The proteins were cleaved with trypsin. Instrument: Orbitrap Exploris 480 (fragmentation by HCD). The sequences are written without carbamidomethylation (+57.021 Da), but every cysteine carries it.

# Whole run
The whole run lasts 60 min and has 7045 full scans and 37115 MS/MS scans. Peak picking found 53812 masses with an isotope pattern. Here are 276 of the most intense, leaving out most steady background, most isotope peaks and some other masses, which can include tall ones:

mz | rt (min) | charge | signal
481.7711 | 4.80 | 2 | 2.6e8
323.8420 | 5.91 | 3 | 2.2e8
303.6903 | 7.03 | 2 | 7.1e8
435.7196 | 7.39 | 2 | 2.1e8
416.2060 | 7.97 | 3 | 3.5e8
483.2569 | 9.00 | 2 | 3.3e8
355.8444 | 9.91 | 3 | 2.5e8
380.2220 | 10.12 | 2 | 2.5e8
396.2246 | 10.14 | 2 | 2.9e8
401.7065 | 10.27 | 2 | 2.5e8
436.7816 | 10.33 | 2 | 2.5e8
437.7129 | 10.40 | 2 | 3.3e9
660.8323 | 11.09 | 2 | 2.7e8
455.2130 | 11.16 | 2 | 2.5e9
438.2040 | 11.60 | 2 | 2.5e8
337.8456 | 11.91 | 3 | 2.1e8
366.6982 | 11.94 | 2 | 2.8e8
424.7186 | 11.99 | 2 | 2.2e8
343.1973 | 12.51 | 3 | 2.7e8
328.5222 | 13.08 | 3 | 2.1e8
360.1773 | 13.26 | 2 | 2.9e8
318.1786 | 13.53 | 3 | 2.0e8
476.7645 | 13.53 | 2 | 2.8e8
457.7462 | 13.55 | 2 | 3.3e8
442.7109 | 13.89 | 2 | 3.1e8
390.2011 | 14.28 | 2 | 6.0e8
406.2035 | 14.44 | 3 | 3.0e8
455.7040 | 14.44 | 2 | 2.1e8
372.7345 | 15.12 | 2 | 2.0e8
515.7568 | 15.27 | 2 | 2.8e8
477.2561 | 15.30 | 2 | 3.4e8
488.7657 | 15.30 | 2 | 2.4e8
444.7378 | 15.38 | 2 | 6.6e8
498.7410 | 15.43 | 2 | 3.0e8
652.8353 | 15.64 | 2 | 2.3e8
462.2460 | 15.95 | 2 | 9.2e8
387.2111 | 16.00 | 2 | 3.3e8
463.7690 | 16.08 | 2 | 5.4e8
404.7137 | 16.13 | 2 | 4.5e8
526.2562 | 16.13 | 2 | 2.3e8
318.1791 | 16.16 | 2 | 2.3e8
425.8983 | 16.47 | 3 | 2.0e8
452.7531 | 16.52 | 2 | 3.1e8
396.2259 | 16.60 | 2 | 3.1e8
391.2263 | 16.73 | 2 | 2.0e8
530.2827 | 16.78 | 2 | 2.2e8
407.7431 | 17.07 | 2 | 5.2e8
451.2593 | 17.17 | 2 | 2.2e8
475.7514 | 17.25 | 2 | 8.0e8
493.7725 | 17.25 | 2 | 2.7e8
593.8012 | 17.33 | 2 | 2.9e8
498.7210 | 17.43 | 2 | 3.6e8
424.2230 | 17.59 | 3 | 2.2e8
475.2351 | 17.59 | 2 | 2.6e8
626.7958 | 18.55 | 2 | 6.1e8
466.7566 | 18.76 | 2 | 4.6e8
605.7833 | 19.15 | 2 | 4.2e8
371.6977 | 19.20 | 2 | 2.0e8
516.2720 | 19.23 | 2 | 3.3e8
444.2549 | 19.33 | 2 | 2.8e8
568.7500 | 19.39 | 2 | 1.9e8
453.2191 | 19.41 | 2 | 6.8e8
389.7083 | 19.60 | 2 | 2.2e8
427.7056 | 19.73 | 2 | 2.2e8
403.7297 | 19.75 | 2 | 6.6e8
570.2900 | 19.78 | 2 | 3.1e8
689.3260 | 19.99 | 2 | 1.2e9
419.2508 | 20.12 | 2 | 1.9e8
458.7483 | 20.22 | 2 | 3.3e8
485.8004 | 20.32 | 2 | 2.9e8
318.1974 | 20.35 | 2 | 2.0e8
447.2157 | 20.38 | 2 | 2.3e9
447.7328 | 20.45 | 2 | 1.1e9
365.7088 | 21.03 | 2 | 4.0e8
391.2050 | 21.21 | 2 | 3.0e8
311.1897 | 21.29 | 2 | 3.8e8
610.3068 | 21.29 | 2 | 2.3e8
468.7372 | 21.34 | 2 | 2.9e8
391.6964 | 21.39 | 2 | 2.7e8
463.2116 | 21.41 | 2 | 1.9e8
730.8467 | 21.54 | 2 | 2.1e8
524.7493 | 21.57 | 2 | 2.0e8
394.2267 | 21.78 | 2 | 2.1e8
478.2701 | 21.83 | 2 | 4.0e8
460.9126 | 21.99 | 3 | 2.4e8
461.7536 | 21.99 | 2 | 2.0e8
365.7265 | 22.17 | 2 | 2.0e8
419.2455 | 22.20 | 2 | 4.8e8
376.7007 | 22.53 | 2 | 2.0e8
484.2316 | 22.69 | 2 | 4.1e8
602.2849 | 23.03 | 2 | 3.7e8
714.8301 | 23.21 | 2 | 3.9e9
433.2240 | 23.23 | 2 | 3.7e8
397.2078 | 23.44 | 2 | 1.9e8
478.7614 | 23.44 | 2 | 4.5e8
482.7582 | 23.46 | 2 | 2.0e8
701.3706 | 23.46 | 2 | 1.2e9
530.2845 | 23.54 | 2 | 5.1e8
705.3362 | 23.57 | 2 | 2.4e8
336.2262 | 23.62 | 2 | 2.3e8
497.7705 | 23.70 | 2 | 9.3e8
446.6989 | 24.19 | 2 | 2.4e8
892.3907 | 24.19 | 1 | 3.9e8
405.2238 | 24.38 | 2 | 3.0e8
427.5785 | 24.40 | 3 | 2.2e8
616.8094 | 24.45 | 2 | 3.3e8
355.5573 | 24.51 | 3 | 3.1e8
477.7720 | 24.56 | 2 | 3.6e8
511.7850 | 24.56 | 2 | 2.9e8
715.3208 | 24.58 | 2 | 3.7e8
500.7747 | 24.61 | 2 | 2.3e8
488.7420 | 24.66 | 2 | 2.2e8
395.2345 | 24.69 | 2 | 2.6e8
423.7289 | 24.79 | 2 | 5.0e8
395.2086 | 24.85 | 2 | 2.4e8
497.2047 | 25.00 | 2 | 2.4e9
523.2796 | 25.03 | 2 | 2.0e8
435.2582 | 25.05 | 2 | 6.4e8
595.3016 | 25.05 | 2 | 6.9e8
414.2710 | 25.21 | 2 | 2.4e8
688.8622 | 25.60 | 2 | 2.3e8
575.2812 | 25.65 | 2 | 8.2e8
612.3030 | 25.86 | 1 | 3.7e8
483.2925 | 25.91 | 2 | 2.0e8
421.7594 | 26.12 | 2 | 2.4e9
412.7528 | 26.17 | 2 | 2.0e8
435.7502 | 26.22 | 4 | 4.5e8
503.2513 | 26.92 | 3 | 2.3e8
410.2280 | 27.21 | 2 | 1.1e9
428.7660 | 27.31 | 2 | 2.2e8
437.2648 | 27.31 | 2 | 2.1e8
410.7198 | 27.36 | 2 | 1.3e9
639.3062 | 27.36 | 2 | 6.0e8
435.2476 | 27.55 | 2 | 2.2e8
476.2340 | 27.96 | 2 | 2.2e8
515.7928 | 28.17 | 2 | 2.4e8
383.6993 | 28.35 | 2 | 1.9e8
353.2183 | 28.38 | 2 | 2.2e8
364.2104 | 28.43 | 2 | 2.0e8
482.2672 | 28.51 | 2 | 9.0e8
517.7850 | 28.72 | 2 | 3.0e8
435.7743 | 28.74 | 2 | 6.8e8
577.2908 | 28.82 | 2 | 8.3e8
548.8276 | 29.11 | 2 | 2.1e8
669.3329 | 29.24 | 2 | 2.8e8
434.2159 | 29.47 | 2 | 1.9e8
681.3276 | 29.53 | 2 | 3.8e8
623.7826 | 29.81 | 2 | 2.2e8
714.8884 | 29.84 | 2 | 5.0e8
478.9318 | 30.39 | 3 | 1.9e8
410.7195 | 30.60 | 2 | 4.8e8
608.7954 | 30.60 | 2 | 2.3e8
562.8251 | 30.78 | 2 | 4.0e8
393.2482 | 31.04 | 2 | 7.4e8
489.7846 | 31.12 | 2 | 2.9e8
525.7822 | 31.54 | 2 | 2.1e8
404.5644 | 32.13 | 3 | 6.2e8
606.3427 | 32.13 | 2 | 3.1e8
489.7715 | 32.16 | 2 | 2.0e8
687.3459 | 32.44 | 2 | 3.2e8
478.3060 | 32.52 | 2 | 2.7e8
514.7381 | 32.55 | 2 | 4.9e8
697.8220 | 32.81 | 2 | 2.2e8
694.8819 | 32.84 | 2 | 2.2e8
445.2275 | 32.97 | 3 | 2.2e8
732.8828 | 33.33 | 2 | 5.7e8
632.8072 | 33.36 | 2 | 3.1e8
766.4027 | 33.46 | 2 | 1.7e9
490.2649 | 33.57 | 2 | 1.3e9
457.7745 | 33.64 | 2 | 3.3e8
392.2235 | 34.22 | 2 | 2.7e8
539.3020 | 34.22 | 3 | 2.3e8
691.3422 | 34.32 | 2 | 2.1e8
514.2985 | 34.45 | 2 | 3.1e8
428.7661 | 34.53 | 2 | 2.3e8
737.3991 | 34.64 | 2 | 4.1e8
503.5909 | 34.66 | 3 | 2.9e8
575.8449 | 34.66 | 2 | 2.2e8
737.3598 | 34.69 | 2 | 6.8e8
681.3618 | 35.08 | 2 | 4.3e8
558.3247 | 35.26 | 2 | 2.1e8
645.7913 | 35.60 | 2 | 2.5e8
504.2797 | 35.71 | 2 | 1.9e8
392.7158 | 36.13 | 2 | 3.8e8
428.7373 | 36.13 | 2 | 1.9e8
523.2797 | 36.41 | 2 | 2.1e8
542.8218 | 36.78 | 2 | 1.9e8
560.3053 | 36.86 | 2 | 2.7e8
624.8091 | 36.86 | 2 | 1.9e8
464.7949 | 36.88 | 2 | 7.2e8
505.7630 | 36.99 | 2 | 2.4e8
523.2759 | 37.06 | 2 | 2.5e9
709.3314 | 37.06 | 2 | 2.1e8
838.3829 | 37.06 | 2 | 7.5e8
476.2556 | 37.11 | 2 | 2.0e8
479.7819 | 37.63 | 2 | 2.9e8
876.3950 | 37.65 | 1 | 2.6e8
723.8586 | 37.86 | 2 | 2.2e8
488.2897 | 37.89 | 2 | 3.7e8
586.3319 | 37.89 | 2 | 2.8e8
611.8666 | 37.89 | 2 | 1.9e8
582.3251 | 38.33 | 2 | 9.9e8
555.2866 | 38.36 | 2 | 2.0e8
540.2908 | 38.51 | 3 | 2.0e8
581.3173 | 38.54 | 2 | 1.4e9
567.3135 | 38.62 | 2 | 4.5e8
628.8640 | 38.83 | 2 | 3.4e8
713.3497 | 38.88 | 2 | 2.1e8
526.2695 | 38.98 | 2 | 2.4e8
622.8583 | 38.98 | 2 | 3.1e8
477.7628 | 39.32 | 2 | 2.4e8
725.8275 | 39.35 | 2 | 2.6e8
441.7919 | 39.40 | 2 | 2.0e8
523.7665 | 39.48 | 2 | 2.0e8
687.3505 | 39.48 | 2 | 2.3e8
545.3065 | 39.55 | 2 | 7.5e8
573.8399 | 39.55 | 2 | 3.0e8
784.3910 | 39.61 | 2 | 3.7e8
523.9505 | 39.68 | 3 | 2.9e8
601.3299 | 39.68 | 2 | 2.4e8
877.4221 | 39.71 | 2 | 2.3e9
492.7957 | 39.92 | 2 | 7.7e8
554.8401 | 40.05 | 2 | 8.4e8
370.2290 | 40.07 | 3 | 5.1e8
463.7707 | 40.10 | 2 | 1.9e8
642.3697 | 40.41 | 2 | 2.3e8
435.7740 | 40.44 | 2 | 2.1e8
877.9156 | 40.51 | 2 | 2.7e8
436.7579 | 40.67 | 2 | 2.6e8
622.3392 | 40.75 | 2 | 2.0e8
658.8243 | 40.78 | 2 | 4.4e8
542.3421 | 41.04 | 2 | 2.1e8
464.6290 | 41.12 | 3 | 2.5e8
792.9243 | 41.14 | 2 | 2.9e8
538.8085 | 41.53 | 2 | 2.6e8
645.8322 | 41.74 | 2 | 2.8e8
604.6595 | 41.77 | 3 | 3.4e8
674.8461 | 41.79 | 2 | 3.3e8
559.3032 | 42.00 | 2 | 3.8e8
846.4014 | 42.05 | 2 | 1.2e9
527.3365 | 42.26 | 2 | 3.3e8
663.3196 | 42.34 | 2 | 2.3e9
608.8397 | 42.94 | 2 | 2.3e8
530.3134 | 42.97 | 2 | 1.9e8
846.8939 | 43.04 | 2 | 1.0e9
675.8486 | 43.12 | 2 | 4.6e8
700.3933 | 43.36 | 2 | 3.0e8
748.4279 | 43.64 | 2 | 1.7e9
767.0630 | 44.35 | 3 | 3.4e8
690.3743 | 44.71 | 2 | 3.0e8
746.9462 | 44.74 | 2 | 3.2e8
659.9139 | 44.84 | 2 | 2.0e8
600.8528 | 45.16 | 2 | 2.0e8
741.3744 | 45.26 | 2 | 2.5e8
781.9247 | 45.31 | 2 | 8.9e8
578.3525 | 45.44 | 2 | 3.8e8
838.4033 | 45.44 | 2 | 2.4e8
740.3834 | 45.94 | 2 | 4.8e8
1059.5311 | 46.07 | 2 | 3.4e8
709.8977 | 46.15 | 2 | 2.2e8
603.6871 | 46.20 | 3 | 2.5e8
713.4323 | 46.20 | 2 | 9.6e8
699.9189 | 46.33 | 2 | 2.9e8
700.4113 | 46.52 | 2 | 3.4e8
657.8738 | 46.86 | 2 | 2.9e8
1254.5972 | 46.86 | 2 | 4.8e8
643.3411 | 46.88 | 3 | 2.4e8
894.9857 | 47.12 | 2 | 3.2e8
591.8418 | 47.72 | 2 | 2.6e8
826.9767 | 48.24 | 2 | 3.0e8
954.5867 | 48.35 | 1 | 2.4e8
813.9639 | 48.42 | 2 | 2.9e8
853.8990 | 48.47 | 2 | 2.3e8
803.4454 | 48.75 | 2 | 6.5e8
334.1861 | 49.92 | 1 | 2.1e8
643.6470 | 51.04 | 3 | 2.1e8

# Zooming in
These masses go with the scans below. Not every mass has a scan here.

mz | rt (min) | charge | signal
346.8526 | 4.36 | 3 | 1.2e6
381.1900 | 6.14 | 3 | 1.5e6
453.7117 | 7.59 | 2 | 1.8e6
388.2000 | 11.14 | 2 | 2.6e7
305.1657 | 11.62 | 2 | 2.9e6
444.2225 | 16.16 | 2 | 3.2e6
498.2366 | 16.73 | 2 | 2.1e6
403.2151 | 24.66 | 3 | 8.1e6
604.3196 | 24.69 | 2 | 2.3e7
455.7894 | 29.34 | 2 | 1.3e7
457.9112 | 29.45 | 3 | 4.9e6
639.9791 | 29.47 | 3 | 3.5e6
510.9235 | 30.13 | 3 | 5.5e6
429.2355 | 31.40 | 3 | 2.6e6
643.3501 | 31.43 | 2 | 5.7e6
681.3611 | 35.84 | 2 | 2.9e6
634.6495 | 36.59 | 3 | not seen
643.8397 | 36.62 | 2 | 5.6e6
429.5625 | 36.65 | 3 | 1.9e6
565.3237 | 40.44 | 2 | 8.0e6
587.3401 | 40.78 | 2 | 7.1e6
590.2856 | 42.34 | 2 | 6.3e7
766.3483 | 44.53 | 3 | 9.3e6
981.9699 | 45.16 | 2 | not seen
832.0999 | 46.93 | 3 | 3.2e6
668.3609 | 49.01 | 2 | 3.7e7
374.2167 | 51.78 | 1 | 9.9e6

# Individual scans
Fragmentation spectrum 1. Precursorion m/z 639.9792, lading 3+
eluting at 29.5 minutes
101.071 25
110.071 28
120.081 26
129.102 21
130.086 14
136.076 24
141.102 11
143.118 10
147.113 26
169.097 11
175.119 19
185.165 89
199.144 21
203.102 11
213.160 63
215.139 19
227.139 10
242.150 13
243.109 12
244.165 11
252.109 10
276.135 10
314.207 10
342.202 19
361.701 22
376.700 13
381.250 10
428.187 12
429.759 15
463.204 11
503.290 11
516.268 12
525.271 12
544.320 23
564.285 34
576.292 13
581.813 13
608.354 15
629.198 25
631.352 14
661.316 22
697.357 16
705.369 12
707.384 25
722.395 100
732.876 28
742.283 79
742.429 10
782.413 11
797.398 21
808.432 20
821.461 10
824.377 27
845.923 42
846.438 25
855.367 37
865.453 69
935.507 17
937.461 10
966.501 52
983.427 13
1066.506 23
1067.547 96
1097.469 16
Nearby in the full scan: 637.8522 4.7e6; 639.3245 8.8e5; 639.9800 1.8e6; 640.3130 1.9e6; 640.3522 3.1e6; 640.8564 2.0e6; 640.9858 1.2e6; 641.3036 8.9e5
Leading candidate: HNM[Oxidation]DDILQNVPNHNIK, 99%
Fragment annotation:
- imm(Q), 101.071
- imm(H), 110.071
- y1-H2O, 129.102
- y1-NH3, 130.086
- y1, 147.113
- b2, 252.109
- y6++, 361.701
- b7++, 428.187
- internal PNHN, 463.204
- internal PNHNI, 576.292
- b5, 629.198
- y6-NH3, 705.369
- y6, 722.395
- b6, 742.283
- y7, 821.461
- b7, 855.367
- y8, 935.507
- b8, 983.427
- b9, 1097.469
Likely co-fragmented peptide: IVEIYGPESSGK [z=2] - b2 213.160, b3 342.202, y7 661.316, y8 824.377, y9 937.461, y10 1066.506

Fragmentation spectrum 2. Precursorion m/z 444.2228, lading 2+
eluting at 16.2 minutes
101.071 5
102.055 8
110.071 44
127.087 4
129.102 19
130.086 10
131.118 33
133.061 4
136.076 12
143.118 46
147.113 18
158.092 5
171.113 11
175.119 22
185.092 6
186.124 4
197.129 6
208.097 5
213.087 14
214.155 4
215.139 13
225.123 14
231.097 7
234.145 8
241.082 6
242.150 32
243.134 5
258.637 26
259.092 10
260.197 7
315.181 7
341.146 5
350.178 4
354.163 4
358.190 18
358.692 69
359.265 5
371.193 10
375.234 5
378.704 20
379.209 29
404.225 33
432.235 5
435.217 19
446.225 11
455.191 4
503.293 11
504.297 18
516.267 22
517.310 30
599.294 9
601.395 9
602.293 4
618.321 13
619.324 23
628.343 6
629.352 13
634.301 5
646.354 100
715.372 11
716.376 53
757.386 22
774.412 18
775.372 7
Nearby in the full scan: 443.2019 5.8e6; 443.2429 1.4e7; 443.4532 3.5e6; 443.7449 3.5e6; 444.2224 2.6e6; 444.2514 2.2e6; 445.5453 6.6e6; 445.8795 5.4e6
Leading candidate: EEIHGFR, 95%
Fragment annotation:
- a1, 102.055
- imm(H), 110.071
- y1-NH3, 158.092
- y1, 175.119
- a2, 231.097
- b2-H2O, 241.082
- y4++, 258.637
- b2, 259.092
- y5++, 315.181
- b3-H2O, 354.163
- y3, 379.209
- p-H2O++, 435.217
- y4, 516.267
- y5, 629.352
Likely co-fragmented peptide: LQELGATR [z=2] - b2 242.150, b3 371.193, y4 404.225, y5 517.310, y6 646.354, y7 774.412

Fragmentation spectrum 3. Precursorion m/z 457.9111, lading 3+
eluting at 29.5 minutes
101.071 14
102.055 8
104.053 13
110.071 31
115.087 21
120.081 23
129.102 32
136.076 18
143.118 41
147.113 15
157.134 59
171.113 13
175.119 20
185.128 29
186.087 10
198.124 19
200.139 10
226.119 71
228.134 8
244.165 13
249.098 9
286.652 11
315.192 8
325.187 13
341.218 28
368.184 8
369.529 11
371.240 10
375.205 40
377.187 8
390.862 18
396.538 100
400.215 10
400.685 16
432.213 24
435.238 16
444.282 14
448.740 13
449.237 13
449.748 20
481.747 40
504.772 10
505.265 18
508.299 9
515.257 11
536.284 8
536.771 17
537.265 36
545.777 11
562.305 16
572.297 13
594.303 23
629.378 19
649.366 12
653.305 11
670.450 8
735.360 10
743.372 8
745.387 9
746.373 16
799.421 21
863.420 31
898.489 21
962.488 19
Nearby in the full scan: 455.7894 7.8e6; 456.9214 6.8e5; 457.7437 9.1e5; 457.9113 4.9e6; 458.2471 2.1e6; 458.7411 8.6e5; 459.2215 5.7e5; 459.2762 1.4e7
Leading candidate: LAPQVGAYHLM[Oxidation]R, 99%
Fragment annotation:
- imm(Q), 101.071
- imm(M), 104.053
- imm(H), 110.071
- imm(Y), 136.076
- a2, 157.134
- y1, 175.119
- b2, 185.128
- internal VGA, 228.134
- y4++, 286.652
- internal PQV, 325.187
- y5++, 368.184
- y3-CH4SO, 371.240
- y10+++, 396.538
- y7-CH4SO++, 400.215
- y7++, 432.213
- y3, 435.238
- y8-CH4SO++, 449.748
- y8++, 481.747
- y4-CH4SO, 508.299
- y9-NH3++, 537.265
- y9++, 545.777
- y10-CH4SO++, 562.305
- y4, 572.297
- y10++, 594.303
- y5, 735.360
- y7-CH4SO, 799.421
- y7, 863.420
- y8-CH4SO, 898.489
- y8, 962.488

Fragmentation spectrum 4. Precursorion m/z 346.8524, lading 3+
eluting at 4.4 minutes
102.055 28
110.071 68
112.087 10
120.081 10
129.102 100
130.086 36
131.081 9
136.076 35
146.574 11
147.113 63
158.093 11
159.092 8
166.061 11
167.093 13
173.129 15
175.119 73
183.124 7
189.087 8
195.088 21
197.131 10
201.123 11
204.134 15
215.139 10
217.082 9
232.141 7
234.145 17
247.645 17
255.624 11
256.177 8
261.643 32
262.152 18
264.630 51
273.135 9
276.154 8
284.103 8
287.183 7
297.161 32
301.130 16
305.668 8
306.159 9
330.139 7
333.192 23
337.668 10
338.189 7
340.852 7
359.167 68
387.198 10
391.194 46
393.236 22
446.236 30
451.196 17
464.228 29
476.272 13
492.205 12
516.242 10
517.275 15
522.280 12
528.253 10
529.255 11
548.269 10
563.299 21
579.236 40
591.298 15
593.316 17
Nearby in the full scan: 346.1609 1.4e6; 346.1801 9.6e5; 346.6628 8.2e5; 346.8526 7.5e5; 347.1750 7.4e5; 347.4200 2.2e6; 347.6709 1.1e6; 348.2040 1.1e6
Leading candidate: VRHQ[Deamidated]AVGDR, 98%
Fragment annotation:
- imm(H), 110.071
- imm(R-NH3), 112.087
- b2-NH3++, 120.081
- y1-NH3, 158.093
- y1, 175.119
- b2, 256.177
- b4++, 261.643
- b5++, 297.161
- y3-NH3, 330.139
- p-H2O+++, 340.852
- b3, 393.236
- y4, 446.236
- y5, 517.275
- b4, 522.280
- b5, 593.316

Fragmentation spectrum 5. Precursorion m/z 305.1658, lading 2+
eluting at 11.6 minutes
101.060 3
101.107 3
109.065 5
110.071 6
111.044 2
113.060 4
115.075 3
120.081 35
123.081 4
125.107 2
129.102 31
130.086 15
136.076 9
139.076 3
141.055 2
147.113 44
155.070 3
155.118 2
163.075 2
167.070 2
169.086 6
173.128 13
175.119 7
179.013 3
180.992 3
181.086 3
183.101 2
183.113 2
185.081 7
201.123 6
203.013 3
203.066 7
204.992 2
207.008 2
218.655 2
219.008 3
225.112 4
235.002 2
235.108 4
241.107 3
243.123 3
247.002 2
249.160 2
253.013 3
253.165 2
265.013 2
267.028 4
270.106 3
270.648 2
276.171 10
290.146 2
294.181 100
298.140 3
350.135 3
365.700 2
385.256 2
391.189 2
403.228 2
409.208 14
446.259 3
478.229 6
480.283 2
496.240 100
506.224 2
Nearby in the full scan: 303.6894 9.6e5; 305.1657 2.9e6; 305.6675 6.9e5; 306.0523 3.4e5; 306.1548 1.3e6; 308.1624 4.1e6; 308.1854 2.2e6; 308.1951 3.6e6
Leading candidate: no peptide assigned

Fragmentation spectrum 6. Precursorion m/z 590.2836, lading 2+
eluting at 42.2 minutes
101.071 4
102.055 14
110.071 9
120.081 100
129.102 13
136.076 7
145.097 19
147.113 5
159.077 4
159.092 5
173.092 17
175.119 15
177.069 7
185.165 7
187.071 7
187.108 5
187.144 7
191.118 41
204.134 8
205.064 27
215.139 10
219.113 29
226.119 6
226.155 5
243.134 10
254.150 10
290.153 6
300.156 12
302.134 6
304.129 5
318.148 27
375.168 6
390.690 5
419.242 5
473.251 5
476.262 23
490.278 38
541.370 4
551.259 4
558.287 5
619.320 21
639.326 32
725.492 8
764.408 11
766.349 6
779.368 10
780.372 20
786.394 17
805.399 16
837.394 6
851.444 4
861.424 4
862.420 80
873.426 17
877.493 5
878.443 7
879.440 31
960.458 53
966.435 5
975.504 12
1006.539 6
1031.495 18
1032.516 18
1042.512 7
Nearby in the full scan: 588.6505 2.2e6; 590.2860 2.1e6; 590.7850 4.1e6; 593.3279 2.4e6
Leading candidate: M[Oxidation]GLGWEPAFR, 99%
Fragment annotation:
- imm(E), 102.055
- imm(F), 120.081
- imm(W), 159.092
- y1, 175.119
- a2, 177.069
- b2, 205.064
- b3-CH4SO, 254.150
- a3, 290.153
- b3, 318.148
- b4, 375.168
- y4-NH3, 473.251
- y4, 490.278
- p-CH4SO++, 558.287
- y5, 619.320
- y6, 805.399
- y7, 862.420
- y8, 975.504
Likely co-fragmented peptide: FASSFYGPFR [z=2] - b2 219.113, y3 419.242, y4 476.262, y5 639.326, y6 786.394, y7 873.426, y8 960.458, y9 1031.495

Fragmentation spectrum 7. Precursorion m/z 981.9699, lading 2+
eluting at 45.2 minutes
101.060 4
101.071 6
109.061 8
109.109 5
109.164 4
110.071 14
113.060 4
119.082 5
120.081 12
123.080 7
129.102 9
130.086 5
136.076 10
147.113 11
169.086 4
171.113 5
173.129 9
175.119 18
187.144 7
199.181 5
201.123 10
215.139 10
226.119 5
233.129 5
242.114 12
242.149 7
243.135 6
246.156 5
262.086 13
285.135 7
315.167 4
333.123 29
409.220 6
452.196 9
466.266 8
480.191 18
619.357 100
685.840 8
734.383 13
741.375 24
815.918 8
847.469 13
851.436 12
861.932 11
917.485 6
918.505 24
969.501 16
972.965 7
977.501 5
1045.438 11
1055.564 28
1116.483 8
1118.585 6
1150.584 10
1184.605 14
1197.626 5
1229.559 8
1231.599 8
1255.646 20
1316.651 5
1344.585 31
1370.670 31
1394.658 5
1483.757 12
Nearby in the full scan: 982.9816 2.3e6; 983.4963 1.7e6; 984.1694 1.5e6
Leading candidate: TCAFIDAEHALDPIYAR, 99%
Fragment annotation:
- imm(H), 110.071
- imm(F), 120.081
- imm(Y), 136.076
- y1, 175.119
- y2, 246.156
- b2, 262.086
- b3, 333.123
- y3, 409.220
- a4, 452.196
- b4, 480.191
- y5, 619.357
- y12++, 685.840
- y6, 734.383
- y14++, 815.918
- y7, 847.469
- y15++, 851.436
- y8, 918.505
- p-H2O++, 972.965
- b9, 1045.438
- y9, 1055.564
- b10, 1116.483
- y10, 1184.605
- b11, 1229.559
- y11, 1255.646
- b12, 1344.585
- y12, 1370.670
- y13, 1483.757

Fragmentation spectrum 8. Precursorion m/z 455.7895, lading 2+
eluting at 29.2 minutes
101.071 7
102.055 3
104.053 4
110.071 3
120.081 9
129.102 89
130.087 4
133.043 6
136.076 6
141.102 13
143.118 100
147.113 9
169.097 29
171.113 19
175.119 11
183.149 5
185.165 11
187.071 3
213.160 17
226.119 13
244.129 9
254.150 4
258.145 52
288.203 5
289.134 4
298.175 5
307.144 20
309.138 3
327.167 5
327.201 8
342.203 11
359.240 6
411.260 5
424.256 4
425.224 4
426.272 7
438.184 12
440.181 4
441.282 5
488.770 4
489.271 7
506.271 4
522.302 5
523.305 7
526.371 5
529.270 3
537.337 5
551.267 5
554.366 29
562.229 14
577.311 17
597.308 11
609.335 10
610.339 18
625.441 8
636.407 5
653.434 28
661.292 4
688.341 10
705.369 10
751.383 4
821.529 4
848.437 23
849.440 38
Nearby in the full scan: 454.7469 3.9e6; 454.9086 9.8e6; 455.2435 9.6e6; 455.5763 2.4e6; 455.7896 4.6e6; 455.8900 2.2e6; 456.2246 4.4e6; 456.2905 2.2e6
Leading candidate: KVVNIVPAA, 98%
Fragment annotation:
- y3, 258.145
- b4-NH3, 424.256
- b4, 441.282
- a5, 526.371
- b5-NH3, 537.337
- b5, 554.366
- a6, 625.441
- b6-NH3, 636.407
- b6, 653.434
- b8, 821.529
Likely co-fragmented peptide: AVTDKPSLLMCK [z=3] - y1 147.113, b2 171.113, y2 307.144, y3 438.184, y4 551.267, y6 751.383, y7 848.437

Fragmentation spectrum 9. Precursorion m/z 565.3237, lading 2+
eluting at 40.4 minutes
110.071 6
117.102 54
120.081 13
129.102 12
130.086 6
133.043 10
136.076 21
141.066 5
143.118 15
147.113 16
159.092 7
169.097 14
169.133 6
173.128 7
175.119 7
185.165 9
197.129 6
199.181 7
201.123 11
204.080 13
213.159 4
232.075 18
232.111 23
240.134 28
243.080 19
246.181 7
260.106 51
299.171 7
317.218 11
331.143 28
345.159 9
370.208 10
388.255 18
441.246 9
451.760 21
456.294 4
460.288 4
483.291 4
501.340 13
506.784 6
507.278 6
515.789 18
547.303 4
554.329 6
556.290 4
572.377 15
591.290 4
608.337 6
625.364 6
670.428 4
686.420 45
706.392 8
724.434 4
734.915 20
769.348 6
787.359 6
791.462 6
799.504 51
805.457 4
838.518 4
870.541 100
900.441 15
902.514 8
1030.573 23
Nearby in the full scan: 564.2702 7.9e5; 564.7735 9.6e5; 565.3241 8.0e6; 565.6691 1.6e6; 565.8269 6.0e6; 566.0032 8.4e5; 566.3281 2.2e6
Leading candidate: VCALNALAAVK, 99%
Fragment annotation:
- y1-H2O, 129.102
- y1-NH3, 130.086
- imm(C(cam)), 133.043
- y1, 147.113
- internal CA-CO, 204.080
- internal CA, 232.075
- a2, 232.111
- y2, 246.181
- b2, 260.106
- internal ALN, 299.171
- y3, 317.218
- b3, 331.143
- internal CAL, 345.159
- internal ALNA, 370.208
- y4, 388.255
- y5, 501.340
- y10-NH3++, 507.278
- y10++, 515.789
- y6, 572.377
- y7, 686.420
- y8, 799.504
- y9, 870.541
- y10, 1030.573

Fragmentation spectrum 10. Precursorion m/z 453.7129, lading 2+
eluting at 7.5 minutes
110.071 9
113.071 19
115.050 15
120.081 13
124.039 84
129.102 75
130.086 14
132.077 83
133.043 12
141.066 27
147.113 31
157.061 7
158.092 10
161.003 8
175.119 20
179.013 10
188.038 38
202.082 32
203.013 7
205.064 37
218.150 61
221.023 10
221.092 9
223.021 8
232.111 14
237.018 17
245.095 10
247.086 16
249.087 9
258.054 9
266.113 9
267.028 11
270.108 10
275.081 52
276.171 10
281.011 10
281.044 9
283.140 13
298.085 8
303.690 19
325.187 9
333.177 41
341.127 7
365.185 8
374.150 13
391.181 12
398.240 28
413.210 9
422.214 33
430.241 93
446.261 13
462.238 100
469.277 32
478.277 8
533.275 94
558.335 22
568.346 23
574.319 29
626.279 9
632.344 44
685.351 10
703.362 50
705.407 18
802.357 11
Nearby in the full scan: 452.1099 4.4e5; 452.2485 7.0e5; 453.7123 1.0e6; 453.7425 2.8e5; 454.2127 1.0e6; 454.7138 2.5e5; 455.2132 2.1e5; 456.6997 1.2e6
Leading candidate: NCVAPM[Oxidation]AK, 99%
Fragment annotation:
- y1-H2O, 129.102
- y1-NH3, 130.086
- imm(C(cam)), 133.043
- y1, 147.113
- y2, 218.150
- a2, 247.086
- b2-NH3, 258.054
- b2, 275.081
- y3, 365.185
- b3, 374.150
- y4-CH4SO, 398.240
- y4, 462.238
- y5-CH4SO, 469.277
- y5, 533.275
- y6-CH4SO, 568.346
- y6, 632.344

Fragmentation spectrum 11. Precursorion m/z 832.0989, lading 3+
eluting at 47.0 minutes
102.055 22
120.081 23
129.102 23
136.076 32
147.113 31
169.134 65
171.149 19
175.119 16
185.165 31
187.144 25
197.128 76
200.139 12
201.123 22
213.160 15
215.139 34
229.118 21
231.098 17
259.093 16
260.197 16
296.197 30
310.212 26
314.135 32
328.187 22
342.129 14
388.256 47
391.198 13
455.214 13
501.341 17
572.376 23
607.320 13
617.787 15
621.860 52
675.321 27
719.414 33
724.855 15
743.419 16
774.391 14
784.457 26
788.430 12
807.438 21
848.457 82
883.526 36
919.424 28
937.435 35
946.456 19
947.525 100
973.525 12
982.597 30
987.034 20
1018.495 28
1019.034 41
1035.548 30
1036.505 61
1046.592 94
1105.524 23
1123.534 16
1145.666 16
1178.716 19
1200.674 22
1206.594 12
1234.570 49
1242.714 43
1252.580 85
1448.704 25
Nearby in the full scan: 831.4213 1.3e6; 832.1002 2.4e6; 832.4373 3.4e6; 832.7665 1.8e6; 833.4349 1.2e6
Leading candidate: EETLAQHGAVSEPVVVEM[Oxidation]AIGALK, 99%
Fragment annotation:
- a1, 102.055
- y1-H2O, 129.102
- y1, 147.113
- internal PV-CO, 169.134
- internal TL-CO, 187.144
- internal PV, 197.128
- internal VE-CO, 201.123
- internal TL, 215.139
- internal VE, 229.118
- a2, 231.098
- b2, 259.093
- y2, 260.197
- internal PVV, 296.197
- internal SEP, 314.135
- internal VVE, 328.187
- b3-H2O, 342.129
- y4, 388.256
- b4-H2O, 455.214
- y5, 501.341
- y6, 572.376
- b12-H2O++, 617.787
- y12++, 621.860
- b13++, 675.321
- y7, 719.414
- b14++, 724.855
- b15++, 774.391
- y8-CH4SO, 784.457
- y8, 848.457
- y9-CH4SO, 883.526
- b9-H2O, 919.424
- b9, 937.435
- y9, 947.525
- y10-CH4SO, 982.597
- b10-H2O, 1018.495
- b10, 1036.505
- y10, 1046.592
- b11-H2O, 1105.524
- b11, 1123.534
- y11, 1145.666
- y12-CH4SO, 1178.716
- b12-H2O, 1234.570
- y12, 1242.714
- b12, 1252.580
- b14, 1448.704

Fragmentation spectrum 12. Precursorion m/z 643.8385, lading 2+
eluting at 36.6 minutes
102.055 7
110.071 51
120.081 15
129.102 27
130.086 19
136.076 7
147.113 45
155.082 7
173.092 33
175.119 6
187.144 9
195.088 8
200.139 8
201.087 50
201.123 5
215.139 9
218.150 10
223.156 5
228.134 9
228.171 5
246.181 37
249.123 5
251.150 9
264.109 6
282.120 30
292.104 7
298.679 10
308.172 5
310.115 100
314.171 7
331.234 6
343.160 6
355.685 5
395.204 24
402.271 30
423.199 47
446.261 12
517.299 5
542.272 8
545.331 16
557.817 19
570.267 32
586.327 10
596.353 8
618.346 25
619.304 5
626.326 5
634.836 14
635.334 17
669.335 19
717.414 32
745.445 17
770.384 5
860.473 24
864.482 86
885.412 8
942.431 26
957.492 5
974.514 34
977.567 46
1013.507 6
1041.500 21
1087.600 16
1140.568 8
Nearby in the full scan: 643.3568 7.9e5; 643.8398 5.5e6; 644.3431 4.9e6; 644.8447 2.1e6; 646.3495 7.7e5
Leading candidate: N[Deamidated]GHLFVTDGVVK, 99%
Fragment annotation:
- imm(H), 110.071
- imm(F), 120.081
- y1-H2O, 129.102
- y1-NH3, 130.086
- y1, 147.113
- internal GH, 195.088
- internal VT, 201.123
- internal HL-CO, 223.156
- y2-H2O, 228.171
- y2, 246.181
- internal HL, 251.150
- a3, 282.120
- b3-H2O, 292.104
- internal GHL, 308.172
- b3, 310.115
- a4, 395.204
- y4, 402.271
- b4, 423.199
- y5, 517.299
- a5, 542.272
- y10++, 557.817
- b5, 570.267
- y11++, 586.327
- y6, 618.346
- p-H2O++, 634.836
- p-H2O++ M+1, 635.334
- b6, 669.335
- y7, 717.414
- b7, 770.384
- y8, 864.482
- b8, 885.412
- b9, 942.431
- y9, 977.567
- a10, 1013.507
- b10, 1041.500
- b11, 1140.568

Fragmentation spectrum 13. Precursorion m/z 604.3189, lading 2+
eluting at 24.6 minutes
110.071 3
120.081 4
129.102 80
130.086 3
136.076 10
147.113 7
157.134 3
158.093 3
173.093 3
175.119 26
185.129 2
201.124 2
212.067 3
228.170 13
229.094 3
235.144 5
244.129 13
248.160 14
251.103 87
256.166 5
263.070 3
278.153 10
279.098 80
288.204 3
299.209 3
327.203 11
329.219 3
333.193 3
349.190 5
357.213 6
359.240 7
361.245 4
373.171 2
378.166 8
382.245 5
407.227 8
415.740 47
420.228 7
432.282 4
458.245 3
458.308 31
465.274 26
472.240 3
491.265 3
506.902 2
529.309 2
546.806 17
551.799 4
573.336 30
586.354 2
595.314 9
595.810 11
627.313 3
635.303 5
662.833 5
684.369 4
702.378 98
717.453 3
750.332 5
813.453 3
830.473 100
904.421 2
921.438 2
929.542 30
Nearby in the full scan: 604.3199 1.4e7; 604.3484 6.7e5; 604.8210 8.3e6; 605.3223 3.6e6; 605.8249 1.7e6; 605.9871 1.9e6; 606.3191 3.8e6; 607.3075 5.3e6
Leading candidate: DYVKEDVAIR, 99%
Fragment annotation:
- imm(Y), 136.076
- internal AI-CO, 157.134
- y1-NH3, 158.093
- y1, 175.119
- internal AI, 185.129
- internal VK, 228.170
- a2, 251.103
- b2, 279.098
- y2, 288.204
- internal VKE, 357.213
- y3, 359.240
- internal KED, 373.171
- b3, 378.166
- y7-NH3++, 407.227
- y7++, 415.740
- y4, 458.308
- y8++, 465.274
- internal VKED, 472.240
- y9++, 546.806
- y5, 573.336
- p-H2O++, 595.314
- p-NH3++, 595.810
- b5, 635.303
- y6-H2O, 684.369
- y6, 702.378
- b6, 750.332
- y7-NH3, 813.453
- y7, 830.473
- y8, 929.542

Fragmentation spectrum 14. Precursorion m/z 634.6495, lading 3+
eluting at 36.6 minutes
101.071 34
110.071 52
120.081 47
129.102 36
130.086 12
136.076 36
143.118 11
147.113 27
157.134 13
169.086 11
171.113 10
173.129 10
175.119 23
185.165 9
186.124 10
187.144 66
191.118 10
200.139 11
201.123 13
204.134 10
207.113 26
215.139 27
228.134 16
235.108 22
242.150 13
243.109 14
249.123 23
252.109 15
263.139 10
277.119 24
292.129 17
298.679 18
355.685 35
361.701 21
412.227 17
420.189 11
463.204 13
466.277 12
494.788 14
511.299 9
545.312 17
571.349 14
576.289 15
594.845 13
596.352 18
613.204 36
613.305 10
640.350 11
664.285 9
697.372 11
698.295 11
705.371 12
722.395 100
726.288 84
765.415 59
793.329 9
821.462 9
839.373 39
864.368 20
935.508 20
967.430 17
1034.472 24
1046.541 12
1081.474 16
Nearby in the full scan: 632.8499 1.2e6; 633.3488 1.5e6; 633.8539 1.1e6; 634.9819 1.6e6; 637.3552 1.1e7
Against scan 1, the neutral mass is about 15.99 Da lighter. Recurring here: scan 1's b2, y1, y6, y6++, y7 and y8. Moved by the same mass, divided by the ion's charge: that scan's b5 to 613.204, b6 to 726.288, b7 to 839.373, b7++ to 420.189, b8 to 967.430.
Leading candidate: HNMDDILQNVPNHNIK, 99%
Fragment annotation:
- imm(Q), 101.071
- imm(H), 110.071
- y1-H2O, 129.102
- y1-NH3, 130.086
- y1, 147.113
- b2, 252.109
- y6++, 361.701
- b7++, 420.189
- internal PNHN, 463.204
- y4, 511.299
- internal PNHNI, 576.289
- b5, 613.204
- a6, 698.295
- y6-NH3, 705.371
- y6, 722.395
- b6, 726.288
- y7, 821.462
- b7, 839.373
- y8, 935.508
- b8, 967.430
- y9-NH3, 1046.541
- b9, 1081.474

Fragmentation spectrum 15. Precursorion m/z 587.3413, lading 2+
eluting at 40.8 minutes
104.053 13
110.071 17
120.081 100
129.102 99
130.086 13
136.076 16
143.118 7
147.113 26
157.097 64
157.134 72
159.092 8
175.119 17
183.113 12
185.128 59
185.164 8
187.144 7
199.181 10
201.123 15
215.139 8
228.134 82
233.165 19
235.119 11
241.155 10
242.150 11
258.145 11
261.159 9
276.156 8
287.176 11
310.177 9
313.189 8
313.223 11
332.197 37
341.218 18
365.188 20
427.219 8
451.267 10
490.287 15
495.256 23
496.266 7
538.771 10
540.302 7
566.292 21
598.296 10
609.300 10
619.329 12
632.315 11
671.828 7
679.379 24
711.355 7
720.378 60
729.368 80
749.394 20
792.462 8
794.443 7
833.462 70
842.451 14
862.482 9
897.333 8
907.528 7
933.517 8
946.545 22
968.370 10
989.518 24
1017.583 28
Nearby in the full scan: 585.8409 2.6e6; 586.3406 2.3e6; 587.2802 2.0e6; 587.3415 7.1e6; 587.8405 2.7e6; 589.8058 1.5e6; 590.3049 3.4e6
Leading candidate: GVALLTETIEK, 99%
Fragment annotation:
- a2, 129.102
- y1-NH3, 130.086
- y1, 147.113
- b2, 157.097
- b3, 228.134
- y2-H2O, 258.145
- y2, 276.156
- a4, 313.223
- b4, 341.218
- y4, 490.287
- y5, 619.329
- y6, 720.378
- y7, 833.462
- y8, 946.545
- y9, 1017.583

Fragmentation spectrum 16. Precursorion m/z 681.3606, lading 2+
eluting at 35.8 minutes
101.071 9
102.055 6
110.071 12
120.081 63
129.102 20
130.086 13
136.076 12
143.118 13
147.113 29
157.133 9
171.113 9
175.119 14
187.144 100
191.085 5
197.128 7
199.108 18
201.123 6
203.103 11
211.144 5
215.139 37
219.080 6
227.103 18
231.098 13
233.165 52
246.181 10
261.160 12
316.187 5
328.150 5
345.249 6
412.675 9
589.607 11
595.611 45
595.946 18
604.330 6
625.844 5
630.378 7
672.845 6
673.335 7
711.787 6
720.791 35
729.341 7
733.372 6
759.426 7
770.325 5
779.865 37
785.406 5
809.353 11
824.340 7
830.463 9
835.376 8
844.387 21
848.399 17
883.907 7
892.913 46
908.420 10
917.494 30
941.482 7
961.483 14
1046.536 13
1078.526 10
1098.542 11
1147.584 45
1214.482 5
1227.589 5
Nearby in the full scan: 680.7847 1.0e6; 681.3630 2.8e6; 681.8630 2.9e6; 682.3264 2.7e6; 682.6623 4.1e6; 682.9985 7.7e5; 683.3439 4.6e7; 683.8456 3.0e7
Leading candidate: TITESAEQELIK, 99%
Fragment annotation:
- imm(Q), 101.071
- imm(E), 102.055
- y1-H2O, 129.102
- y1-NH3, 130.086
- y1, 147.113
- a2, 187.144
- b2-H2O, 197.128
- b2, 215.139
- b3, 316.187
- y5, 630.378
- p-NH3++, 672.845
- y6, 759.426
- y7, 830.463
- y8, 917.494
- y9, 1046.536
- y10, 1147.584

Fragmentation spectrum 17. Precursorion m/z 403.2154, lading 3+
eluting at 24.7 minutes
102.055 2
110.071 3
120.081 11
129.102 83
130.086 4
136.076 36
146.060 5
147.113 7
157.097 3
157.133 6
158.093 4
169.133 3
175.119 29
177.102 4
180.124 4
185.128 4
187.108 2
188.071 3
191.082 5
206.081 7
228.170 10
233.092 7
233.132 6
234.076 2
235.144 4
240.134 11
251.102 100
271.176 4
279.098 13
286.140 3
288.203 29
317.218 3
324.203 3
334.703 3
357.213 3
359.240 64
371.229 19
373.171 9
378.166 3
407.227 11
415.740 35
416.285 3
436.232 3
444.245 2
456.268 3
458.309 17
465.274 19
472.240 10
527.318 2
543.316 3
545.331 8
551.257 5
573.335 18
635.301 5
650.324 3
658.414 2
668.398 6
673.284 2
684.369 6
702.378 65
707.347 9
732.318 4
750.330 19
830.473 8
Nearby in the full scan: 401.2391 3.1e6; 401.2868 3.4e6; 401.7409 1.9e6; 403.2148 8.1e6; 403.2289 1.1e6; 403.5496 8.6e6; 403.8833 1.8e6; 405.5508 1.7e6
The same neutral mass as scan 13, at another charge and at about the same time. Shared peaks include that scan's y2, y3, y4, y5, y6, y7, y7++ and y8++.
Leading candidate: DYVKEDVAIR, 99%
Fragment annotation:
- imm(E), 102.055
- imm(Y), 136.076
- internal AI-CO, 157.133
- y1-NH3, 158.093
- y1, 175.119
- y3++, 180.124
- internal AI, 185.128
- internal VK, 228.170
- a2, 251.102
- y2-NH3, 271.176
- b2, 279.098
- internal DVA, 286.140
- y2, 288.203
- internal VKE, 357.213
- y3, 359.240
- internal KED, 373.171
- b3, 378.166
- y7-NH3++, 407.227
- y7++, 415.740
- y8-H2O++, 456.268
- y4, 458.309
- y8++, 465.274
- internal VKED, 472.240
- y5, 573.335
- b5, 635.301
- y6-H2O, 684.369
- y6, 702.378
- b6-H2O, 732.318
- b6, 750.330
- y7, 830.473

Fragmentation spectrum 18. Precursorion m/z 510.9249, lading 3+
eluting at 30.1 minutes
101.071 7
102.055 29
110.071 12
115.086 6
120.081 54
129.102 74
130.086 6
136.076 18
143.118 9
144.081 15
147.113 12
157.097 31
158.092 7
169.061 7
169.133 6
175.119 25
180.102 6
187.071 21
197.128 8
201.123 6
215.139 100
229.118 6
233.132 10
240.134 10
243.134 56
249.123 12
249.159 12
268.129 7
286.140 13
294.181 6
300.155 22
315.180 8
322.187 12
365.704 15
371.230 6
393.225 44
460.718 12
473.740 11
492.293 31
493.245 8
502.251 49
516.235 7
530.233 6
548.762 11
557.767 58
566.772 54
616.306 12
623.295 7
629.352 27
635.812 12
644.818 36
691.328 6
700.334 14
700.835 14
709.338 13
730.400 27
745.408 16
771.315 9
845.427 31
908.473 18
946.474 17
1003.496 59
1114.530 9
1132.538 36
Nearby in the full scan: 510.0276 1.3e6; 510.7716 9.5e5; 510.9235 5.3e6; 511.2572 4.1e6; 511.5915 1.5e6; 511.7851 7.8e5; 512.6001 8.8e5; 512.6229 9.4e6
Leading candidate: IEGVEGTDTHVAFR, 99%
Fragment annotation:
- imm(E), 102.055
- imm(H), 110.071
- imm(F), 120.081
- internal GV-CO, 129.102
- internal GV, 157.097
- y1-NH3, 158.092
- internal EG-H2O, 169.061
- y1, 175.119
- internal EG, 187.071
- internal VE-CO, 201.123
- a2, 215.139
- internal VE, 229.118
- b2, 243.134
- internal EGV-H2O, 268.129
- internal EGV, 286.140
- b3, 300.155
- y5++, 315.180
- y2, 322.187
- y6++, 365.704
- y3, 393.225
- y8++, 473.740
- y4, 492.293
- y9-H2O++, 493.245
- y9++, 502.251
- y10-H2O++, 557.767
- y10++, 566.772
- y11++, 616.306
- y5, 629.352
- y12-H2O++, 635.812
- y12++, 644.818
- y13-H2O++, 700.334
- y13-H2O++ M+1, 700.835
- y13++, 709.338
- y6, 730.400
- y7, 845.427
- y8, 946.474
- y9, 1003.496
- y10-H2O, 1114.530
- y10, 1132.538

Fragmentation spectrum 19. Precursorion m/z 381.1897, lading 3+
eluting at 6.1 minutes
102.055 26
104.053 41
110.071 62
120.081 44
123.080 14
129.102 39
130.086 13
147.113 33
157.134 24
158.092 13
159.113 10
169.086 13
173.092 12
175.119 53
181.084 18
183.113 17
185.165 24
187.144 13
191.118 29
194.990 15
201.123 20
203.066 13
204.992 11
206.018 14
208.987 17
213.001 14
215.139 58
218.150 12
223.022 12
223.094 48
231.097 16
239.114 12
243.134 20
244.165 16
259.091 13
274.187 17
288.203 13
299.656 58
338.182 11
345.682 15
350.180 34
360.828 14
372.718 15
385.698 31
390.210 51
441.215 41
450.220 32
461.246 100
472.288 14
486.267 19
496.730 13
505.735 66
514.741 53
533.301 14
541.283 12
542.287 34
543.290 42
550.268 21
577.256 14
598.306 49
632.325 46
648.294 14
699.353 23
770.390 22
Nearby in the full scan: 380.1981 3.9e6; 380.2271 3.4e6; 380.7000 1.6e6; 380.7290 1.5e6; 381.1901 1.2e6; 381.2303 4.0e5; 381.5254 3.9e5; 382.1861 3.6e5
Leading candidate: IEEATHAGSAR, 99%
Fragment annotation:
- imm(E), 102.055
- imm(H), 110.071
- y1-NH3, 158.092
- internal AT, 173.092
- y1, 175.119
- a2, 215.139
- internal EE-CO, 231.097
- internal TH, 239.114
- b2, 243.134
- internal EE, 259.091
- y6++, 299.656
- y7++, 350.180
- y8++, 385.698
- y4, 390.210
- y9-H2O++, 441.215
- y9++, 450.220
- y5, 461.246
- y10-H2O++, 505.735
- y10++, 514.741
- y6, 598.306
- y7, 699.353
- y8, 770.390

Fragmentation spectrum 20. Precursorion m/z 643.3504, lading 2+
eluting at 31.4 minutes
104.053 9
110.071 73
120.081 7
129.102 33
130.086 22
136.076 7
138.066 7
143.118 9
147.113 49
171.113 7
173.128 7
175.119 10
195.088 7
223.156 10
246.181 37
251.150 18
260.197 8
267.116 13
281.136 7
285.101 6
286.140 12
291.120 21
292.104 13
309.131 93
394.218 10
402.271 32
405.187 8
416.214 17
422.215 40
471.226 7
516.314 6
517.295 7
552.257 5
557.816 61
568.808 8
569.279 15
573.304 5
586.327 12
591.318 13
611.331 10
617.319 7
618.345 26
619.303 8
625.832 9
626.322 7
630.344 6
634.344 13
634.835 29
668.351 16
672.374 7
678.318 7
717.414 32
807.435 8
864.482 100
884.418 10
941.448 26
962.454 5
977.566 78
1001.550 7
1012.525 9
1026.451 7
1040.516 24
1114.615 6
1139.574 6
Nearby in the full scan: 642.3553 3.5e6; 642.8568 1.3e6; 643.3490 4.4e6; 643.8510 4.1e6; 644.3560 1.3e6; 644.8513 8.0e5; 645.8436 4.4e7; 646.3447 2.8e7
Relative to scan 12, the neutral mass is about 0.98 Da lighter. The peaks in common include scan 12's y4, y5, y6, y7, y8, y9, y10++ and y11++. Moved by the same mass: that scan's b3 to 309.131, b4 to 422.215, b5 to 569.279, b6 to 668.351, b8 to 884.418.
Leading candidate: NGHLFVTDGVVK, 99%
Fragment annotation:
- imm(H), 110.071
- imm(F), 120.081
- y1-H2O, 129.102
- y1-NH3, 130.086
- y1, 147.113
- internal GH, 195.088
- internal HL-CO, 223.156
- y2, 246.181
- internal HL, 251.150
- a3, 281.136
- b3-H2O, 291.120
- b3-NH3, 292.104
- b3, 309.131
- a4, 394.218
- y4, 402.271
- b4-NH3, 405.187
- b4, 422.215
- b9++, 471.226
- y5, 517.295
- b5-NH3, 552.257
- y10++, 557.816
- b5, 569.279
- y11++, 586.327
- y6, 618.345
- p-H2O++, 634.344
- p-NH3++, 634.835
- b6, 668.351
- y7, 717.414
- y8, 864.482
- b8, 884.418
- b9, 941.448
- y9, 977.566
- a10, 1012.525
- b10, 1040.516
- y10, 1114.615
- b11, 1139.574

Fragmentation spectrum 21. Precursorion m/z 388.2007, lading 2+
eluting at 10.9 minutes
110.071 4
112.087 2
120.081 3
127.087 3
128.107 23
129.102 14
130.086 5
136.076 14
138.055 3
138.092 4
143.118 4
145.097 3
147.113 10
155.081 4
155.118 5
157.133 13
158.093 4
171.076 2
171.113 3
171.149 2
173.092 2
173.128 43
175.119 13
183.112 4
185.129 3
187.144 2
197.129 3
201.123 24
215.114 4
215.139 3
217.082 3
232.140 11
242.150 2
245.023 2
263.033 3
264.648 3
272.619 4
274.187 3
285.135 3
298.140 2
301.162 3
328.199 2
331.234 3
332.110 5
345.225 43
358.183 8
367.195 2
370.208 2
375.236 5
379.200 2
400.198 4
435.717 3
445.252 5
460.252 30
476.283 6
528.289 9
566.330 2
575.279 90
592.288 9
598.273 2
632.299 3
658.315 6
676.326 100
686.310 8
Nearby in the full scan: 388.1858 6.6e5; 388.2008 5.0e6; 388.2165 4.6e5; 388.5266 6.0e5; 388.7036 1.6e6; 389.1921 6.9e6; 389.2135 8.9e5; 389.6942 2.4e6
Leading candidate: VTDDIGR, 99%
Fragment annotation:
- imm(R-NH3), 112.087
- internal IG-CO, 143.118
- y1-NH3, 158.093
- internal IG, 171.113
- a2, 173.128
- y1, 175.119
- b2-H2O, 183.112
- b2, 201.123
- y2-NH3, 215.114
- internal TD, 217.082
- y2, 232.140
- b3-H2O, 298.140
- y3-NH3, 328.199
- internal TDD, 332.110
- y3, 345.225
- p-H2O++, 379.200
- y4, 460.252
- y5, 575.279
- y6-H2O, 658.315
- y6, 676.326

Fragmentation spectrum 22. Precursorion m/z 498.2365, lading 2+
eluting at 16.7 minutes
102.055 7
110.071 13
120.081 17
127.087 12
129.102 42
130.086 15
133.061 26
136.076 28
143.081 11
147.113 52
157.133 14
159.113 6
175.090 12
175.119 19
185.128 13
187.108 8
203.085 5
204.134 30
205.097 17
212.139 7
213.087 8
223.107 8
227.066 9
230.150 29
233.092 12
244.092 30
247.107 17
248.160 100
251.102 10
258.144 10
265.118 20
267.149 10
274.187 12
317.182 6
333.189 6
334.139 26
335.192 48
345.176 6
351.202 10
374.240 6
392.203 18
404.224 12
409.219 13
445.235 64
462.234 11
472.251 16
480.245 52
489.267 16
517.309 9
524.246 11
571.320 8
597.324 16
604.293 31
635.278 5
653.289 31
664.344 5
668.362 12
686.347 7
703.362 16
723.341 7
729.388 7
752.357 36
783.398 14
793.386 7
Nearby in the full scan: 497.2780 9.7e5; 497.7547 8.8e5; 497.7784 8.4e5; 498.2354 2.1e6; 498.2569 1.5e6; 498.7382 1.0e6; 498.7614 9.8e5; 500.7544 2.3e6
Leading candidate: AMEM[Oxidation]IAASR, 45%; else AMEM[Oxidation]ISAAR, 45%
The fragments do not clearly separate these candidates.
Fragment annotation (best match):
- imm(E), 102.055
- a2, 175.090
- y1, 175.119
- b2, 203.085
- y3, 333.189
- y4, 404.224
- y5, 517.309
- y6, 664.344
- y7-CH4SO, 729.388
- y7, 793.386

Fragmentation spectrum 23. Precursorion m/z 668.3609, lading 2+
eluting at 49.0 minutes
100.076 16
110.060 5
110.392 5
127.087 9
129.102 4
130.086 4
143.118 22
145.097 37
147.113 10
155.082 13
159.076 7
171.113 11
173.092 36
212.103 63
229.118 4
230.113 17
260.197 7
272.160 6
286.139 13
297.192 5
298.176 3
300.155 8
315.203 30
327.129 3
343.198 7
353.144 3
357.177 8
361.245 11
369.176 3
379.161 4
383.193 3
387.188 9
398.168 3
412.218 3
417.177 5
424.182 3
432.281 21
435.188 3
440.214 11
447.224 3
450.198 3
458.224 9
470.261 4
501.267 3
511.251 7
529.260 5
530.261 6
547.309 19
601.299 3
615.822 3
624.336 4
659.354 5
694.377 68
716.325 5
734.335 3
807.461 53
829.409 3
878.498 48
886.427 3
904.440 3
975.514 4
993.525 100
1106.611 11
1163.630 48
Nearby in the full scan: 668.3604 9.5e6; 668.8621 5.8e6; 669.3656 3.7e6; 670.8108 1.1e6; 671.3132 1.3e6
Leading candidate: ATGLDALFDATIK, 50%; else ATGLDALFDATLK, 50%
These differ only by I and L, which have the same mass.
Fragment annotation (best match):
- y1-H2O, 129.102
- y1-NH3, 130.086
- internal GL-CO, 143.118
- a2, 145.097
- y1, 147.113
- b2-H2O, 155.082
- internal TG, 159.076
- internal GL, 171.113
- b2, 173.092
- b3-H2O, 212.103
- internal LD, 229.118
- b3, 230.113
- y2, 260.197
- internal TGL, 272.160
- internal GLD, 286.139
- internal LDA, 300.155
- a4, 315.203
- b4, 343.198
- internal GLDA, 357.177
- y3, 361.245
- internal TGLD, 387.188
- y4, 432.281
- internal FDAT, 435.188
- b5-H2O, 440.214
- internal DALF, 447.224
- b5, 458.224
- a6, 501.267
- b6-H2O, 511.251
- b6, 529.260
- y5, 547.309
- b7-H2O, 624.336
- p-H2O++, 659.354
- y6, 694.377
- y7, 807.461
- y8, 878.498
- b9-H2O, 886.427
- b9, 904.440
- y9-H2O, 975.514
- y9, 993.525
- y10, 1106.611
- y11, 1163.630

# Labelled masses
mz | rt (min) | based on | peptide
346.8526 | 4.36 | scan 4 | VRHQ[Deamidated]AVGDR
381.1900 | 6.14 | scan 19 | IEEATHAGSAR
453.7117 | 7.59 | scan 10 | NCVAPM[Oxidation]AK
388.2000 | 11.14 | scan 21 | VTDDIGR
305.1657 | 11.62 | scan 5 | unlabelled
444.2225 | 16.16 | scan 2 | EEIHGFR
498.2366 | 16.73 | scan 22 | AMEM[Oxidation]IAASR (only a guess)
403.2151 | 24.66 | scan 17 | DYVKEDVAIR
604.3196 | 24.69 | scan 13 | DYVKEDVAIR
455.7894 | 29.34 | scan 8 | KVVNIVPAA
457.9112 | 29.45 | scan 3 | LAPQVGAYHLM[Oxidation]R
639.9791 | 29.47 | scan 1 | HNM[Oxidation]DDILQNVPNHNIK
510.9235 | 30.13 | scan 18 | IEGVEGTDTHVAFR
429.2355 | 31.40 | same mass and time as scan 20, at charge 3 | NGHLFVTDGVVK
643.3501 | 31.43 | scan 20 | NGHLFVTDGVVK
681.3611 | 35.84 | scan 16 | TITESAEQELIK
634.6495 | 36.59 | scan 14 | HNMDDILQNVPNHNIK
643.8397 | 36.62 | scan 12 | N[Deamidated]GHLFVTDGVVK
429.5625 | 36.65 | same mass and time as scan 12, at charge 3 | N[Deamidated]GHLFVTDGVVK
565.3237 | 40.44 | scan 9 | VCALNALAAVK
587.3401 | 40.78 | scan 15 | GVALLTETIEK
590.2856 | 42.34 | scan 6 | M[Oxidation]GLGWEPAFR
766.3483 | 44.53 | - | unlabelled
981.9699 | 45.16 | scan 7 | TCAFIDAEHALDPIYAR
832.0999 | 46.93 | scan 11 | EETLAQHGAVSEPVVVEM[Oxidation]AIGALK
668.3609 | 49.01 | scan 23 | ATGLDALFDATIK (I or L uncertain)
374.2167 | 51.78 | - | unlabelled